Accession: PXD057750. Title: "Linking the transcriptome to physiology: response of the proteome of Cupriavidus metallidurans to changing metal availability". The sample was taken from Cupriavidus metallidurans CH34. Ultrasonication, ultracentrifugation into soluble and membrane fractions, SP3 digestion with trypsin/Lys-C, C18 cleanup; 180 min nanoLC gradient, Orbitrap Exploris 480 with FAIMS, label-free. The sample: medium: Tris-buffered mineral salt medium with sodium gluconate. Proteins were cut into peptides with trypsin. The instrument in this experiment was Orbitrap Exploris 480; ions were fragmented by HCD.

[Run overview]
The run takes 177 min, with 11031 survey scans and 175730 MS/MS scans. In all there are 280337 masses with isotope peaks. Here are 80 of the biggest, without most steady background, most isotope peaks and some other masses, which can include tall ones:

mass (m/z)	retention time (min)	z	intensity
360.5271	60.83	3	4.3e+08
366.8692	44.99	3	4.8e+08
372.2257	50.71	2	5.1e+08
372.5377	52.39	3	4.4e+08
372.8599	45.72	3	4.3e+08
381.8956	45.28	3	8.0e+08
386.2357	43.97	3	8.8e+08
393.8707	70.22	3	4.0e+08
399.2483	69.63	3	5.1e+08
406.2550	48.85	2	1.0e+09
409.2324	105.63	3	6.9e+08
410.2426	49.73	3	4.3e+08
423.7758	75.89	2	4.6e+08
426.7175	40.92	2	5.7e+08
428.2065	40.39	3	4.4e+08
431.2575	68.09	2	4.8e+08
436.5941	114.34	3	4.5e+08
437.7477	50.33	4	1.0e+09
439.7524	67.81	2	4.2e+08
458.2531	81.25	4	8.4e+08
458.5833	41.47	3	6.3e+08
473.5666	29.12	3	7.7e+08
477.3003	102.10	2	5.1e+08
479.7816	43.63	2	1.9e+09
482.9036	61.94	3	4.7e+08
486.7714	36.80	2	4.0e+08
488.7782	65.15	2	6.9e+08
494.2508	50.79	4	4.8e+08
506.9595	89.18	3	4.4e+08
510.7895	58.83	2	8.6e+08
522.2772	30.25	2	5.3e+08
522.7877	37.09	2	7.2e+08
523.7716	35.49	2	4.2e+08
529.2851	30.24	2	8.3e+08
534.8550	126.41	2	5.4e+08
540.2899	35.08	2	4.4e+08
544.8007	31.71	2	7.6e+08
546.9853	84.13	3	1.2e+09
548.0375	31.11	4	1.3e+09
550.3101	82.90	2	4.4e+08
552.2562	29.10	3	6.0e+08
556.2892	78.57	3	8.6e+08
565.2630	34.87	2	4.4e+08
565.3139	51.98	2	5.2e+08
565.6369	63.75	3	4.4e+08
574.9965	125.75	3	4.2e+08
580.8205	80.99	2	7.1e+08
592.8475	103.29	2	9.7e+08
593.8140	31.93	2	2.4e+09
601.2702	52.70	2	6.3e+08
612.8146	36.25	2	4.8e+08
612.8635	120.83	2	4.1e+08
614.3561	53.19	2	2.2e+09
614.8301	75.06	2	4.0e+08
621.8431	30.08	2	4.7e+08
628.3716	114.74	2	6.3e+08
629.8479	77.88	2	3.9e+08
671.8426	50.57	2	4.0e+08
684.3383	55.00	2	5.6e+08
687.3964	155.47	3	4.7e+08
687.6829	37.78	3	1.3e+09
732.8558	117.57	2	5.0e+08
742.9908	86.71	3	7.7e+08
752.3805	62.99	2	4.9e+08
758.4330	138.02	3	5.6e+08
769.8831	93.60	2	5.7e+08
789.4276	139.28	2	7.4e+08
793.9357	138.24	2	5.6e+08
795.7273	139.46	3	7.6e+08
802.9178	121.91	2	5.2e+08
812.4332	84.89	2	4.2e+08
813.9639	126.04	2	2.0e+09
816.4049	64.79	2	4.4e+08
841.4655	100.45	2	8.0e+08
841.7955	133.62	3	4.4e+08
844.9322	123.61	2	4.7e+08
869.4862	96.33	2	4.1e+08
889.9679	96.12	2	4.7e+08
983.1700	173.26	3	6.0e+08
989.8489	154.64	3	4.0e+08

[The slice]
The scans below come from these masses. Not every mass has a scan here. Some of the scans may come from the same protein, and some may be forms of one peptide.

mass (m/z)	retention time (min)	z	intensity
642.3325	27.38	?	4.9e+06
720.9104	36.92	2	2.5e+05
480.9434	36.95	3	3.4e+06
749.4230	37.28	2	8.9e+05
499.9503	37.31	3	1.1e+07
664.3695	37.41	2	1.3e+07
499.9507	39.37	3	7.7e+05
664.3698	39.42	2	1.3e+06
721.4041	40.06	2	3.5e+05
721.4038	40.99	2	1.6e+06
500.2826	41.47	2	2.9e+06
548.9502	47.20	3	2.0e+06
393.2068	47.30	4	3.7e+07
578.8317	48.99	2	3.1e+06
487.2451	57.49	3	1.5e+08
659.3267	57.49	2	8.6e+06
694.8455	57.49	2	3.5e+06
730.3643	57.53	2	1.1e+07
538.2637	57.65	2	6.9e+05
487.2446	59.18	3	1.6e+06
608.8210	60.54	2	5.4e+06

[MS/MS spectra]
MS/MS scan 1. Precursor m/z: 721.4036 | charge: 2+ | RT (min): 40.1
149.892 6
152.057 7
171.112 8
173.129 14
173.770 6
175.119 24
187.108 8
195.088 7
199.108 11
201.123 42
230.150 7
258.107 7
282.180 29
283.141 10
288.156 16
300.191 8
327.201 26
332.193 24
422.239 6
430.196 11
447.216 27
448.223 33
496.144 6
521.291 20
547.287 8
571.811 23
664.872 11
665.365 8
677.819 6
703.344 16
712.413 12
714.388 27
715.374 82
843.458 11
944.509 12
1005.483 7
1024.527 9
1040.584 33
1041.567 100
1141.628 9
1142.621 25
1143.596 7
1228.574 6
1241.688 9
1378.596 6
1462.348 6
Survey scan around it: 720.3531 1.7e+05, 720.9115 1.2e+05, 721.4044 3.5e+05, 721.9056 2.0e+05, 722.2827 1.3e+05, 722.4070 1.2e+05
Leading candidate: ISVTPTKPLSNQ[Deamidated]R
ID confidence: possible
Other possibilities: ISVTPTKPLSN[Deamidated]QR, unlikely
Too few site-determining ions to place the modification firmly.
From: Fused malic enzyme oxidoreductase phosphotransacetylase (maeB1, Q1LIV8)
Ion assignments (best match):
ion	m/z
TP-CO internal	171.112
a2	173.129
y1	175.119
SV internal	187.108
TP internal	199.108
b2	201.123
TK internal	230.150
b3-H2O	282.180
SVT internal	288.156
b3	300.191
PTK internal	327.201
y7++	422.239
y9++	521.291
y10++	571.811
y12++	664.872
y6	715.374
y7	843.458
y8	944.509
y9	1041.567
y10	1142.621
y11	1241.688

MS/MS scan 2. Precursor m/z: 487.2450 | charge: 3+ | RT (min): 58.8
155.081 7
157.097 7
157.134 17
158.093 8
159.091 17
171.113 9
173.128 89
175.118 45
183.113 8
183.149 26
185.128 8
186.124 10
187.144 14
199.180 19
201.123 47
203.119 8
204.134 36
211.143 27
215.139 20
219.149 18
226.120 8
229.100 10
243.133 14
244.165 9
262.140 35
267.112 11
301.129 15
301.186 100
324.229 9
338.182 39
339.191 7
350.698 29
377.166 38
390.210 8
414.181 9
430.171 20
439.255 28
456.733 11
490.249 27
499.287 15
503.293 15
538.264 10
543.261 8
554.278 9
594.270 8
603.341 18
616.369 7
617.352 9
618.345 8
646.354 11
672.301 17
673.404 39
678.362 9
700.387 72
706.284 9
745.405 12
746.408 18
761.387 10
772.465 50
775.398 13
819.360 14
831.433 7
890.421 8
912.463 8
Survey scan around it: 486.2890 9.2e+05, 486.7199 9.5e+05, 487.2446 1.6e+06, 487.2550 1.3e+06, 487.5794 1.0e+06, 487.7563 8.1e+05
Leading candidate: AALEYHEFPTPGK
ID confidence: confident
From: Fused malic enzyme oxidoreductase phosphotransacetylase (maeB1, Q1LIV8)
Ion assignments:
ion	m/z
y2-H2O	186.124
y2	204.134
y3	301.186
y8++	456.733
y5	499.287
y9++	538.264
y10-NH3++	594.270
y6	646.354
y7	775.398
y8	912.463

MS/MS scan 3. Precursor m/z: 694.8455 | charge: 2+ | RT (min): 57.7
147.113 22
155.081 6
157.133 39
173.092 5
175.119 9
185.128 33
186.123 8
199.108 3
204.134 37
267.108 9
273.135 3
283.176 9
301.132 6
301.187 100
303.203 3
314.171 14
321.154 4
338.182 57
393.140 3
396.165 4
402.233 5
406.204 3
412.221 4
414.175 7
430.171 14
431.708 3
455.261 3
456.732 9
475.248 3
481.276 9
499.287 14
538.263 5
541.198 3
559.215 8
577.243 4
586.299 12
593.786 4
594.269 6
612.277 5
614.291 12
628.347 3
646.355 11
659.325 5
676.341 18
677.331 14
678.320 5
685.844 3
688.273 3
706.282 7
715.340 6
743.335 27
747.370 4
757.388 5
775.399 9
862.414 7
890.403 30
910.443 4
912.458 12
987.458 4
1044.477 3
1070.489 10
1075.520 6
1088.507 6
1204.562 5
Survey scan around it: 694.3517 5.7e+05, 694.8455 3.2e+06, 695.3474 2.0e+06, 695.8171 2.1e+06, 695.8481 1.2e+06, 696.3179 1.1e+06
Against scan 2, this peptide measures about 71.04 Da lighter. Recurring here: that scan's y2, y3, y5, y6, y7, y8, y8++ and y9++.
Leading candidate: ALEYHEFPTPGK
ID confidence: confident
From: Fused malic enzyme oxidoreductase phosphotransacetylase (maeB1, Q1LIV8)
Ion assignments:
ion	m/z
y1	147.113
PG internal	155.081
a2	157.133
b2	185.128
y2-H2O	186.123
PT internal	199.108
y2	204.134
HE internal	267.108
YH-CO internal	273.135
y3-H2O	283.176
YH internal	301.132
y3	301.187
b3	314.171
HEF-H2O internal	396.165
y4	402.233
HEF internal	414.175
EYH internal	430.171
y8++	456.732
y5-H2O	481.276
y5	499.287
y9++	538.263
EYHE internal	559.215
YHEF internal	577.243
a5	586.299
y10-NH3++	594.269
b5	614.291
y6-H2O	628.347
y6	646.355
y11++	659.325
parent-H2O++	685.844
a6	715.340
b6	743.335
y7-H2O	757.388
y7	775.399
a7	862.414
b7	890.403
y8	912.458
b8	987.458
b9-H2O	1070.489
y9	1075.520
b9	1088.507
y10	1204.562

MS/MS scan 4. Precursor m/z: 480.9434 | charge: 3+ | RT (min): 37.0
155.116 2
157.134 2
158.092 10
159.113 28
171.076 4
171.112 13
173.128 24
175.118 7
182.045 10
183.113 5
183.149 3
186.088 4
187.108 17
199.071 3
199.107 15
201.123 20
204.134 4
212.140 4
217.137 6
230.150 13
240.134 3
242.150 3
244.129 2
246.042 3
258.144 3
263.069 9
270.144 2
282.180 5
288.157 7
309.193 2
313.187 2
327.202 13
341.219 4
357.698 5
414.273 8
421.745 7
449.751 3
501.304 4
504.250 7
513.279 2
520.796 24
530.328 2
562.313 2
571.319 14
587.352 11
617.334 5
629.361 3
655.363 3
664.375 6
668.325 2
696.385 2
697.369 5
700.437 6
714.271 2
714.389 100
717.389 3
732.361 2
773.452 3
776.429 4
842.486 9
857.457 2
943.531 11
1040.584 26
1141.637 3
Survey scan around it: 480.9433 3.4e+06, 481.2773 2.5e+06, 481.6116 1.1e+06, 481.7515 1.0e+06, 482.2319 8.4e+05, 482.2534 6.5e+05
Leading candidate: ISVTPTKPLSNQR
ID confidence: confident
From: Fused malic enzyme oxidoreductase phosphotransacetylase (maeB1, Q1LIV8)
Ion assignments:
ion	m/z
y1-NH3	158.092
SV-CO internal	159.113
TP-CO internal	171.112
a2	173.128
y1	175.118
b2-H2O	183.113
SV internal	187.108
TP internal	199.107
b2	201.123
TK-H2O internal	212.140
TK internal	230.150
SVT-H2O internal	270.144
b3-H2O	282.180
SVT internal	288.157
PTK-H2O internal	309.193
PTK internal	327.202
y6++	357.698
y7++	421.745
y4	504.250
y9++	520.796
y10-H2O++	562.313
y10++	571.319
y5	617.334
y12-H2O++	655.363
y12++	664.375
y6-H2O	696.385
y6	714.389
y7	842.486
y8	943.531
y9	1040.584
y10	1141.637

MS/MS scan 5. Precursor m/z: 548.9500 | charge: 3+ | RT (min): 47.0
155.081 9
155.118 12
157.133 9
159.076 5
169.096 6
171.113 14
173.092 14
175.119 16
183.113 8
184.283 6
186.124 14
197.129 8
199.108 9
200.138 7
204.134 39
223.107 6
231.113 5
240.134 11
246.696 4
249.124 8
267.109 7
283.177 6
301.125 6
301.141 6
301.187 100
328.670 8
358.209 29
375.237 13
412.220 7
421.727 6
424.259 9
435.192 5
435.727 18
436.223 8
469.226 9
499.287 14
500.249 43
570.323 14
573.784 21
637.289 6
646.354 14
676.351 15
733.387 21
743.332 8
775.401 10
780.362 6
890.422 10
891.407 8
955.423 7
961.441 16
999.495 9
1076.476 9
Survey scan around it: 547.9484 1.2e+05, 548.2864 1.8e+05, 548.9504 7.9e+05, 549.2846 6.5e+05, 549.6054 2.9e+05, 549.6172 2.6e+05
Leading candidate: K[Carbamidomethyl]AALEYHEFPTPGK
ID confidence: possible
Other possibilities: [Carbamidomethyl]-KAALEYHEFPTPGK, unlikely
Too few site-determining ions to place the modification firmly.
From: Fused malic enzyme oxidoreductase phosphotransacetylase (maeB1, Q1LIV8), if the peptide is right
Ion assignments (best match):
ion	m/z
PG internal	155.081
PT-CO internal	171.113
y2-H2O	186.124
PT internal	199.108
y2	204.134
b2-NH3	240.134
HE internal	267.109
y3-H2O	283.177
y3	301.187
b4-NH3	424.259
b7++	435.727
y5	499.287
b8++	500.249
b5	570.323
b9++	573.784
y6	646.354
b6	733.387
y7	775.401
b8	999.495

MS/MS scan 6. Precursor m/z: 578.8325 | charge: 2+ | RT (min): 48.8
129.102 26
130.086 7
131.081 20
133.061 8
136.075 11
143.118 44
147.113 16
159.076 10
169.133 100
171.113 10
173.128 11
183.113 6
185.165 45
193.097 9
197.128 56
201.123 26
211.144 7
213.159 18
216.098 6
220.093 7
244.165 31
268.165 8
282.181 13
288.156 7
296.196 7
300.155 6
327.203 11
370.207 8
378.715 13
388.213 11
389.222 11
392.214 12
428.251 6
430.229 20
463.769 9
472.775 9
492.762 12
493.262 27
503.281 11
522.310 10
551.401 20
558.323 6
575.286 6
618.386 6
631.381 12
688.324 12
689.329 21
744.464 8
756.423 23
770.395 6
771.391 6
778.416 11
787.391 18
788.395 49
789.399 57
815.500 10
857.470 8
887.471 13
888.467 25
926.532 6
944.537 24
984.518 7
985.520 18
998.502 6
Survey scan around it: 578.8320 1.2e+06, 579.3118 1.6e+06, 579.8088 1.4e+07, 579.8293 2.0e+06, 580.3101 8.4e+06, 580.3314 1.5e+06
Compared with scan 4, the neutral mass is about 284.16 Da lighter. Shared peaks include that scan's b2. Shifted by that mass, divided by the ion's charge: that scan's y4 to 220.093 (y2 here), y6 to 430.229 (y4 here), y7 to 558.323 (y5 here), y9 to 756.423 (y7 here), y9++ to 378.715 (y7++ here).
Leading candidate: ISVTPTKPLSN
ID confidence: probable
From: Fused malic enzyme oxidoreductase phosphotransacetylase (maeB1, Q1LIV8)
Ion assignments:
ion	m/z
y1	133.061
a2	173.128
b2-H2O	183.113
b2	201.123
y2	220.093
b3-H2O	282.181
y7-NH3++	370.207
y7++	378.715
y4	430.229
y5	558.323
y7	756.423
y8	857.470

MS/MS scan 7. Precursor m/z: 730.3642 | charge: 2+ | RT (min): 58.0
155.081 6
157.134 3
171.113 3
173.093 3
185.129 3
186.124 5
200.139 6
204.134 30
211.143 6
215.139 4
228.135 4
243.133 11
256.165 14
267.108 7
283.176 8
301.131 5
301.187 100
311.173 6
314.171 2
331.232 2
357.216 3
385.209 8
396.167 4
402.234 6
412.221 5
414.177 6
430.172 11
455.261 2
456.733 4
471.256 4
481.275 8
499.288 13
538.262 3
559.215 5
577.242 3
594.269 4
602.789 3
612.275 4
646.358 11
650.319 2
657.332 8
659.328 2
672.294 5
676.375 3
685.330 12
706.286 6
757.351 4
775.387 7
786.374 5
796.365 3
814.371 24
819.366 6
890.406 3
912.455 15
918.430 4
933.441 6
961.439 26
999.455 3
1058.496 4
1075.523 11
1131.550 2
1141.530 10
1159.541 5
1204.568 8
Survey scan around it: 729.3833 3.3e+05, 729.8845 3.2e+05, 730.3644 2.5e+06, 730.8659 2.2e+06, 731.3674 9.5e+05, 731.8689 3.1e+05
Same neutral mass as scan 2, in a different charge state. The peaks in common include scan 2's y2, y3, y5, y6, y7, y8, y8++ and y9++.
Leading candidate: AALEYHEFPTPGK
ID confidence: confident
From: Fused malic enzyme oxidoreductase phosphotransacetylase (maeB1, Q1LIV8)
Ion assignments:
ion	m/z
PG internal	155.081
AL-CO internal	157.134
AL internal	185.129
y2-H2O	186.124
y2	204.134
LE-CO internal	215.139
LE internal	243.133
b3	256.165
HE internal	267.108
y3-H2O	283.176
YH internal	301.131
y3	301.187
ALE internal	314.171
a4	357.216
b4	385.209
HEF-H2O internal	396.167
y4	402.234
HEF internal	414.177
EYH internal	430.172
y8++	456.733
y5-H2O	481.275
y5	499.288
y9++	538.262
EYHE internal	559.215
YHEF internal	577.242
y10-NH3++	594.269
y10++	602.789
y6	646.358
y11-H2O++	650.319
a6	657.332
y11++	659.328
b6	685.330
y7	775.387
a7	786.374
b7-H2O	796.365
b7	814.371
y8	912.455
a8	933.441
b8	961.439
b9	1058.496
y9	1075.523
a10	1131.550
b10-H2O	1141.530
b10	1159.541
y10	1204.568

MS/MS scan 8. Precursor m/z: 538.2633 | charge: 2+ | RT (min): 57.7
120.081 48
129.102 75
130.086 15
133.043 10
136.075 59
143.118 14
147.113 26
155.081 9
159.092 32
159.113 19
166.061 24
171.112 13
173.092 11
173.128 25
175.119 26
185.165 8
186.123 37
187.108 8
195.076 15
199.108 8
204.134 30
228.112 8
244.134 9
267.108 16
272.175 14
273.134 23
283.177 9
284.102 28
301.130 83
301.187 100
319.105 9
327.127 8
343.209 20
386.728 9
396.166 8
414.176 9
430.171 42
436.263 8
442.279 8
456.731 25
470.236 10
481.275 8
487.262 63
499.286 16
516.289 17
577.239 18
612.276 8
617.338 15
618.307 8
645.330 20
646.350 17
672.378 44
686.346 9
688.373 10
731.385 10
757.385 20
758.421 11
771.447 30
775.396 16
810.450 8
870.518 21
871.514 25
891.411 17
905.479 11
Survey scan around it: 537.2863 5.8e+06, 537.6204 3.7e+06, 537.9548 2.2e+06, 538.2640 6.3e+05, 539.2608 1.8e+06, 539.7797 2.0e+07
Relative to scan 3, this peptide measures about 313.16 Da lighter. The peaks in common include that scan's y1, y2, y3, y5, y6, y7 and y8++. Moved by the same mass: scan 3's b5 to 301.130 (b2 here), b6 to 430.171 (b3 here), b7 to 577.239 (b4 here).
Leading candidate: YHEFPTPGK
ID confidence: confident
From: Fused malic enzyme oxidoreductase phosphotransacetylase (maeB1, Q1LIV8)
Ion assignments:
ion	m/z
imm(F)	120.081
y1-H2O	129.102
y1-NH3	130.086
imm(Y)	136.075
y1	147.113
PG internal	155.081
PT-CO internal	171.112
y2-H2O	186.123
y2-NH3	187.108
PT internal	199.108
y2	204.134
HE internal	267.108
a2	273.134
y3-H2O	283.177
b2	301.130
y3	301.187
HEF-H2O internal	396.166
HEF internal	414.176
b3	430.171
y8++	456.731
y5-H2O	481.275
y5	499.286
b4	577.239
y6	646.350
y7-H2O	757.385
y7	775.396

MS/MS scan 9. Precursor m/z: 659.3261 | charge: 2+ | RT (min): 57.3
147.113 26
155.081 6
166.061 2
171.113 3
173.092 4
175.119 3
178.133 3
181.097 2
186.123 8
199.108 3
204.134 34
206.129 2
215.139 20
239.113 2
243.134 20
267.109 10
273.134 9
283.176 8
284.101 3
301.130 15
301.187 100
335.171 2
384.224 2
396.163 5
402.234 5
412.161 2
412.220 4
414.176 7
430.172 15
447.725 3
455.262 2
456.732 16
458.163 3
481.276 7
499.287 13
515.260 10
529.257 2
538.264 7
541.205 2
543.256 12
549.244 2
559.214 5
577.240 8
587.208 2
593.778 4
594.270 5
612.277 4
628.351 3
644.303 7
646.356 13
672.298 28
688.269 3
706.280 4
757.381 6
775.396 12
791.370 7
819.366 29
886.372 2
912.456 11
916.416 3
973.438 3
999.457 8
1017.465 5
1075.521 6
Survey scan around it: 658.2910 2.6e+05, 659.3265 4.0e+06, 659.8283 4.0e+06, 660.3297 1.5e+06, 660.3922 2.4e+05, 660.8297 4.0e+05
Compared with scan 3, the neutral mass is about 71.04 Da lighter. The two peak together, so the shorter may have broken off the longer in the ion source. The peaks in common include that scan's y4, y5, y6, y7, y8, y8++, y9 and y9++. Shifted by that mass: scan 3's b3 to 243.134 (b2 here), b5 to 543.256 (b4 here), b6 to 672.298 (b5 here), b7 to 819.366 (b6 here), b8 to 916.416 (b7 here).
Leading candidate: LEYHEFPTPGK
ID confidence: confident
From: Fused malic enzyme oxidoreductase phosphotransacetylase (maeB1, Q1LIV8)
Ion assignments:
ion	m/z
y1	147.113
PG internal	155.081
PT-CO internal	171.113
PT-H2O internal	181.097
y2-H2O	186.123
PT internal	199.108
y2	204.134
a2	215.139
HE-CO internal	239.113
b2	243.134
HE internal	267.109
YH-CO internal	273.134
y3-H2O	283.176
YH internal	301.130
y3	301.187
y4-H2O	384.224
HEF-H2O internal	396.163
y4	402.234
EYH-H2O internal	412.161
HEF internal	414.176
EYH internal	430.172
y8-H2O++	447.725
y8++	456.732
y5-H2O	481.276
y5	499.287
a4	515.260
y9-H2O++	529.257
y9++	538.264
b4	543.256
EYHE internal	559.214
YHEF internal	577.240
y10-H2O++	593.778
y10-NH3++	594.270
a5	644.303
y6	646.356
b5	672.298
y7-H2O	757.381
y7	775.396
a6	791.370
b6	819.366
y8	912.456
b7	916.416
b8-H2O	999.457
b8	1017.465
y9	1075.521

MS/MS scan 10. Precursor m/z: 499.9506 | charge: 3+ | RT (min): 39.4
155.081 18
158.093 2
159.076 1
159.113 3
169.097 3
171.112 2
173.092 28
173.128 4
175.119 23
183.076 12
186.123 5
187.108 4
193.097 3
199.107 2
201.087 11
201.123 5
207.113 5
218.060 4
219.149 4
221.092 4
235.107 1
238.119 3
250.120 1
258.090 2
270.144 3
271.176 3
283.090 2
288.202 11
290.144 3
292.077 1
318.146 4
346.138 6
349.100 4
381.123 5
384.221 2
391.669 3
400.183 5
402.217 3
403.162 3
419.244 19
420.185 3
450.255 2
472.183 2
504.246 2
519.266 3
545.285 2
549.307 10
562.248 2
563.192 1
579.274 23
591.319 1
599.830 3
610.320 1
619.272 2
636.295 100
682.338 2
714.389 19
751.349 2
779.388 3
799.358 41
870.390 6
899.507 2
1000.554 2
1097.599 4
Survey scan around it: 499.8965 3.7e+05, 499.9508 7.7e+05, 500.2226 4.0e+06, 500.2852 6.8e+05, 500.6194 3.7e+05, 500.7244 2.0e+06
Relative to scan 4, the neutral mass is about 57.02 Da heavier. Recurring here: that scan's b2, y1, y4 and y6. Shifted by that mass, divided by the ion's charge: that scan's y7 to 899.507, y7++ to 450.255, y8 to 1000.554, y9 to 1097.599, y9++ to 549.307.
Leading candidate: ISVTPTK[Carbamidomethyl]PLSNQR
ID confidence: probable
From: Fused malic enzyme oxidoreductase phosphotransacetylase (maeB1, Q1LIV8)
Ion assignments:
ion	m/z
y1-NH3	158.093
a2	173.128
y1	175.119
b2	201.123
b7-NH3++	384.221
y7++	450.255
y4	504.246
y9++	549.307
y10-NH3++	591.319
y10++	599.830
y6	714.389
y7	899.507
y8	1000.554
y9	1097.599

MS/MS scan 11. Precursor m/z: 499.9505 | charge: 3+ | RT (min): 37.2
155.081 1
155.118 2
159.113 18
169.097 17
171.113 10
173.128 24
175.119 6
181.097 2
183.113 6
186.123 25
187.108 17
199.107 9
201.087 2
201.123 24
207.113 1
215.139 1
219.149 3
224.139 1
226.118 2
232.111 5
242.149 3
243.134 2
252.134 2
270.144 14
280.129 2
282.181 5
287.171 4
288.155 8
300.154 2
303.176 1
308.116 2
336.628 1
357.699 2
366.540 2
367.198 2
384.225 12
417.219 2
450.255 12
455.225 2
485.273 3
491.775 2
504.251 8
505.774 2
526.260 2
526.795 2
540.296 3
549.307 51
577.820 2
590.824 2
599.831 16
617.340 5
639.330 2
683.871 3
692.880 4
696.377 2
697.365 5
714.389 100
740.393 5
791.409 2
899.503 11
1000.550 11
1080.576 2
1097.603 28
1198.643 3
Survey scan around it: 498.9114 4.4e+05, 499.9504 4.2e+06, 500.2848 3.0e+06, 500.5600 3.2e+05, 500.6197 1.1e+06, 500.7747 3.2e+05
Same precursor as scan 10, but 2 min earlier. The peaks in common include scan 10's y4, y6, y7, y7++, y8, y9, y9++ and y10++.
Leading candidate: ISVTPTK[Carbamidomethyl]PLSNQR
ID confidence: probable
From: Fused malic enzyme oxidoreductase phosphotransacetylase (maeB1, Q1LIV8)
Ion assignments:
ion	m/z
SV-CO internal	159.113
SV-H2O internal	169.097
TP-CO internal	171.113
a2	173.128
y1	175.119
TP-H2O internal	181.097
b2-H2O	183.113
SV internal	187.108
TP internal	199.107
b2	201.123
SVT-H2O internal	270.144
b3-H2O	282.181
TK[Carbamidomethyl] internal	287.171
SVT internal	288.155
TPT internal	300.154
y2	303.176
y6++	357.699
PTK[Carbamidomethyl] internal	384.225
y3	417.219
y7++	450.255
TPTK[Carbamidomethyl] internal	485.273
y8-H2O++	491.775
y4	504.251
y9-H2O++	540.296
y9++	549.307
y10-H2O++	590.824
y10++	599.831
y5	617.340
y12-H2O++	683.871
y12++	692.880
y6-H2O	696.377
y6-NH3	697.365
y6	714.389
y7	899.503
y8	1000.550
y9-NH3	1080.576
y9	1097.603
y10	1198.643

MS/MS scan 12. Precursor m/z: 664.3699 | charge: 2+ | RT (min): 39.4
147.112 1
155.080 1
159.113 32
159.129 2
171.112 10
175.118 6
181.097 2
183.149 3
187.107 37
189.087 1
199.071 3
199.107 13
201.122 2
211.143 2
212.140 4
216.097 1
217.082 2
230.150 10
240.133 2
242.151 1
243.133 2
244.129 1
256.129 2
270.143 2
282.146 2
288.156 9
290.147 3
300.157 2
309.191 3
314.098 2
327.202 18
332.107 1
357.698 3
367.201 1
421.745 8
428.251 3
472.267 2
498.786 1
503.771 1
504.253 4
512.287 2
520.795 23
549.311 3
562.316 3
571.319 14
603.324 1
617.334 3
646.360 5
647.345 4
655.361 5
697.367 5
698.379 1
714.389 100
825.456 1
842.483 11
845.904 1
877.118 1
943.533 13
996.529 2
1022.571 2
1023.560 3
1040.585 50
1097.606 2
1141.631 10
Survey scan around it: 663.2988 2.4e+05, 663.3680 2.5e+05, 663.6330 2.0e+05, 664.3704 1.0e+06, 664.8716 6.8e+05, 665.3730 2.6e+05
Relative to scan 4, this peptide measures about 113.08 Da lighter. The peaks in common include scan 4's y6++, y7, y7++, y8, y9, y9++, y10 and y10++.
Leading candidate: SVTPTKPLSNQR
ID confidence: confident
From: Fused malic enzyme oxidoreductase phosphotransacetylase (maeB1, Q1LIV8)
Ion assignments:
ion	m/z
a2	159.113
TP-CO internal	171.112
y1	175.118
TP-H2O internal	181.097
PL-CO internal	183.149
b2	187.107
TP internal	199.107
VT internal	201.122
PL internal	211.143
TK-H2O internal	212.140
TK internal	230.150
b3-H2O	270.143
TPT-H2O internal	282.146
b3	288.156
TPT internal	300.157
PTK-H2O internal	309.191
PTK internal	327.202
y6++	357.698
b4-H2O	367.201
y7++	421.745
TPTK internal	428.251
y8++	472.267
y4	504.253
y9-NH3++	512.287
y9++	520.795
y10-H2O++	562.316
y10++	571.319
y5	617.334
parent-H2O++	655.361
y6-NH3	697.367
y6	714.389
y7-NH3	825.456
y7	842.483
y8	943.533
y9-H2O	1022.571
y9-NH3	1023.560
y9	1040.585
y10	1141.631

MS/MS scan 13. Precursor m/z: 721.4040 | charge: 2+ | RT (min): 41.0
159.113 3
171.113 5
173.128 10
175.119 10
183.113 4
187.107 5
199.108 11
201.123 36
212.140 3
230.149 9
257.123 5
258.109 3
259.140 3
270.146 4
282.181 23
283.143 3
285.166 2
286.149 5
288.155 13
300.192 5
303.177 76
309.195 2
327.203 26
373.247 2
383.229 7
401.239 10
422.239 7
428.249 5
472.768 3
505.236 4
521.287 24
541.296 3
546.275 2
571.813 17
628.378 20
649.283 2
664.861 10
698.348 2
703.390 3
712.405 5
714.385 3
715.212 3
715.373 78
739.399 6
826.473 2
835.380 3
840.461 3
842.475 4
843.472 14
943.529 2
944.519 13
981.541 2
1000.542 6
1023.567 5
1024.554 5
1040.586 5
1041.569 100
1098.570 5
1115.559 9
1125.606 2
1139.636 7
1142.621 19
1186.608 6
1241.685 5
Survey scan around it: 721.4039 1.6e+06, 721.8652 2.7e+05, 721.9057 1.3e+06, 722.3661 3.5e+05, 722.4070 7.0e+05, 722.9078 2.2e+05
Against scan 4, the neutral mass is about 0.99 Da heavier. The peaks in common include that scan's b2 and y1. Moved by the same mass, divided by the ion's charge: that scan's y4 to 505.236, y6 to 715.373, y7 to 843.472, y7++ to 422.239, y8 to 944.519.
Leading candidate: ISVTPTKPLSN[Deamidated]QR
ID confidence: confident
From: Fused malic enzyme oxidoreductase phosphotransacetylase (maeB1, Q1LIV8)
Ion assignments:
ion	m/z
SV-CO internal	159.113
TP-CO internal	171.113
a2	173.128
y1	175.119
b2-H2O	183.113
SV internal	187.107
TP internal	199.108
b2	201.123
TK-H2O internal	212.140
TK internal	230.149
SVT-H2O internal	270.146
b3-H2O	282.181
y2-H2O	285.166
y2-NH3	286.149
SVT internal	288.155
b3	300.192
y2	303.177
PTK-H2O internal	309.195
PTK internal	327.203
a4	373.247
b4-H2O	383.229
b4	401.239
y7++	422.239
TPTK internal	428.249
y8++	472.768
y4	505.236
y9++	521.287
y10++	571.813
y12++	664.861
y6-NH3	698.348
parent-H2O++	712.405
y6	715.373
y7	843.472
y8	944.519
y9-H2O	1023.567
y9	1041.569
b11	1139.636
y10	1142.621
y11	1241.685

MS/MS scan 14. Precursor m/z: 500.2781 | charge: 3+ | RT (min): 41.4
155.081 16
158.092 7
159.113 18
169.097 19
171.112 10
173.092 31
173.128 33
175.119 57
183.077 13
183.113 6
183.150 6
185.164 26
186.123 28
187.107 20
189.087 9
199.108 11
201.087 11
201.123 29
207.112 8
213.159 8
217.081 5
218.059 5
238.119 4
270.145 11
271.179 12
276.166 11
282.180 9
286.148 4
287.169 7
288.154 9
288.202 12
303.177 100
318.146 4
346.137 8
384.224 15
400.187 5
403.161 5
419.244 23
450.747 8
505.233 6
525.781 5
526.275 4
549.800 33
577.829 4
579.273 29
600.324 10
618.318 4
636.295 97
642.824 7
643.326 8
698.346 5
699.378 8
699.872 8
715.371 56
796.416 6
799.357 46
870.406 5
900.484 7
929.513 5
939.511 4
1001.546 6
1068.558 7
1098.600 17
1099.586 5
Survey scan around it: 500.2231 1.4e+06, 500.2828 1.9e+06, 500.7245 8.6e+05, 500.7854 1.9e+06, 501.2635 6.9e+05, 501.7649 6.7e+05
Compared with scan 10, this peptide measures about 0.98 Da heavier. Recurring here: that scan's b2 and y1. Shifted by that mass, divided by the ion's charge: scan 10's y7 to 900.484, y7++ to 450.747, y8 to 1001.546, y9 to 1098.600, y9++ to 549.800.
Leading candidate: ISVTPTK[Carboxymethyl]PLSNQR
ID confidence: likely
From: Fused malic enzyme oxidoreductase phosphotransacetylase (maeB1, Q1LIV8), if the peptide is right
Ion assignments:
ion	m/z
y1-NH3	158.092
a2	173.128
y1	175.119
b2-H2O	183.113
b2	201.123
SVT-H2O internal	270.145
b3-H2O	282.180
y2-NH3	286.148
SVT internal	288.154
y2	303.177
b7-H2O++	384.224
y3-NH3	400.187
y7++	450.747
y9++	549.800
y10++	600.324
y7	900.484
y8	1001.546
y9	1098.600

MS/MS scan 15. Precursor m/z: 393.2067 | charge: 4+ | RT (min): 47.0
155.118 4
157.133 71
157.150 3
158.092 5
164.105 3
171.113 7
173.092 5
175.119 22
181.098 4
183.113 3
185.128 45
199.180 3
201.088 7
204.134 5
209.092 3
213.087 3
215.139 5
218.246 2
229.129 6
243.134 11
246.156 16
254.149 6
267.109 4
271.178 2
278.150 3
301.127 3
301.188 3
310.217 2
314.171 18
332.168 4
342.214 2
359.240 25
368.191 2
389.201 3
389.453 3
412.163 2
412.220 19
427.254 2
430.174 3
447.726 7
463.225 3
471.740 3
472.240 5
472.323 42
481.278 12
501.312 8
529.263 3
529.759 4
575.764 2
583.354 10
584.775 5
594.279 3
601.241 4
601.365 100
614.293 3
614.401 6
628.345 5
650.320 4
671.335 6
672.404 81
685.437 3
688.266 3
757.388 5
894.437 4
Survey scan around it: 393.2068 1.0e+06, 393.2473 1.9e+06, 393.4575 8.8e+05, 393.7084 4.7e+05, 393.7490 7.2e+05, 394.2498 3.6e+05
Leading candidate: KAALEYHEFPT[Dehydrated]PGK
ID confidence: possible
From: Fused malic enzyme oxidoreductase phosphotransacetylase (maeB1, Q1LIV8), if the peptide is right
Ion assignments:
ion	m/z
b2-NH3	183.113
y2	204.134
b3-NH3	254.149
b3	271.178
y3	301.188
y8++	447.726
b8-NH3++	463.225
b8++	471.740
y5	481.278
y9++	529.263
y10-H2O++	584.775
y6	628.345
y11++	650.320
y7	757.388
y8	894.437

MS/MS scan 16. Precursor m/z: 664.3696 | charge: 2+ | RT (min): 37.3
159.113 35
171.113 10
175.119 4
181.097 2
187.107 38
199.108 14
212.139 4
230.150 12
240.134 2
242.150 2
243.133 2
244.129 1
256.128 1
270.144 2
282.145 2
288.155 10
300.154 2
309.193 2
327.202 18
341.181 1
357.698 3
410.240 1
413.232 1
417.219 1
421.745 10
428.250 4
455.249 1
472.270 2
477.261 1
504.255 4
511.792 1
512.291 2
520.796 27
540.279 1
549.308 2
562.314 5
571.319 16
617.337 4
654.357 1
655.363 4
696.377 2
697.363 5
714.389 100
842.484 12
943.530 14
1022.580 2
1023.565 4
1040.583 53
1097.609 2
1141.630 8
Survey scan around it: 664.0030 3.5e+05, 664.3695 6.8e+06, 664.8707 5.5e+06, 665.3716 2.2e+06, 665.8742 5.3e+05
Same precursor as scan 12, but 2 min earlier. The peaks in common include scan 12's y7, y7++, y8, y8++, y9, y9++, y10 and y10++.
Leading candidate: SVTPTKPLSNQR
ID confidence: confident
From: Fused malic enzyme oxidoreductase phosphotransacetylase (maeB1, Q1LIV8)
Ion assignments:
ion	m/z
a2	159.113
TP-CO internal	171.113
y1	175.119
TP-H2O internal	181.097
b2	187.107
TP internal	199.108
TK-H2O internal	212.139
TK internal	230.150
b3-H2O	270.144
TPT-H2O internal	282.145
b3	288.155
TPT internal	300.154
PTK-H2O internal	309.193
PTK internal	327.202
y6++	357.698
y7-NH3++	413.232
y3	417.219
y7++	421.745
TPTK internal	428.250
y8++	472.270
y4	504.255
y9-H2O++	511.792
y9++	520.796
PLSNQ internal	540.279
y10-H2O++	562.314
y10++	571.319
y5	617.337
parent-H2O++	655.363
y6-H2O	696.377
y6-NH3	697.363
y6	714.389
y7	842.484
y8	943.530
y9-H2O	1022.580
y9-NH3	1023.565
y9	1040.583
y10	1141.630

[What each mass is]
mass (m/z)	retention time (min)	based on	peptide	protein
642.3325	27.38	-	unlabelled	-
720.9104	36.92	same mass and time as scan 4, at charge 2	ISVTPTKPLSNQR	maeB1
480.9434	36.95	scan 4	ISVTPTKPLSNQR	maeB1
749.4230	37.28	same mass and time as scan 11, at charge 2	ISVTPTK[Carbamidomethyl]PLSNQR	maeB1
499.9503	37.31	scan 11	ISVTPTK[Carbamidomethyl]PLSNQR	maeB1
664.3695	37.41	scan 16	SVTPTKPLSNQR	maeB1
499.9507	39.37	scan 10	ISVTPTK[Carbamidomethyl]PLSNQR	maeB1
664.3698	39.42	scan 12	SVTPTKPLSNQR	maeB1
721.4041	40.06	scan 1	ISVTPTKPLSNQ[Deamidated]R (site uncertain)	maeB1
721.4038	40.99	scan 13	ISVTPTKPLSN[Deamidated]QR	maeB1
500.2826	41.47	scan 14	ISVTPTK[Carboxymethyl]PLSNQR (uncertain)	maeB1, if the peptide is right
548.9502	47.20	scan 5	K[Carbamidomethyl]AALEYHEFPTPGK (only a guess)	maeB1, if the peptide is right
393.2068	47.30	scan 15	KAALEYHEFPT[Dehydrated]PGK (only a guess)	maeB1, if the peptide is right
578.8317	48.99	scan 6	ISVTPTKPLSN	maeB1
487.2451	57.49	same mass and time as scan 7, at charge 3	AALEYHEFPTPGK	maeB1
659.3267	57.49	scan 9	LEYHEFPTPGK	maeB1
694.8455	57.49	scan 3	ALEYHEFPTPGK	maeB1
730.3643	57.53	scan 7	AALEYHEFPTPGK	maeB1
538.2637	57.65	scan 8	YHEFPTPGK	maeB1
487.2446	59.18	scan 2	AALEYHEFPTPGK	maeB1
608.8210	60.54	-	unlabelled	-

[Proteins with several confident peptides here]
- Scans 1, 2, 3, 4, 6, 7, 8, 9, 10, 11, 12, 13 and 16: 7 peptides of Fused malic enzyme oxidoreductase phosphotransacetylase (maeB1, Q1LIV8). These scans cover residues 111-136 of its 861 residues. Scans 5, 14 and 15 may belong here too.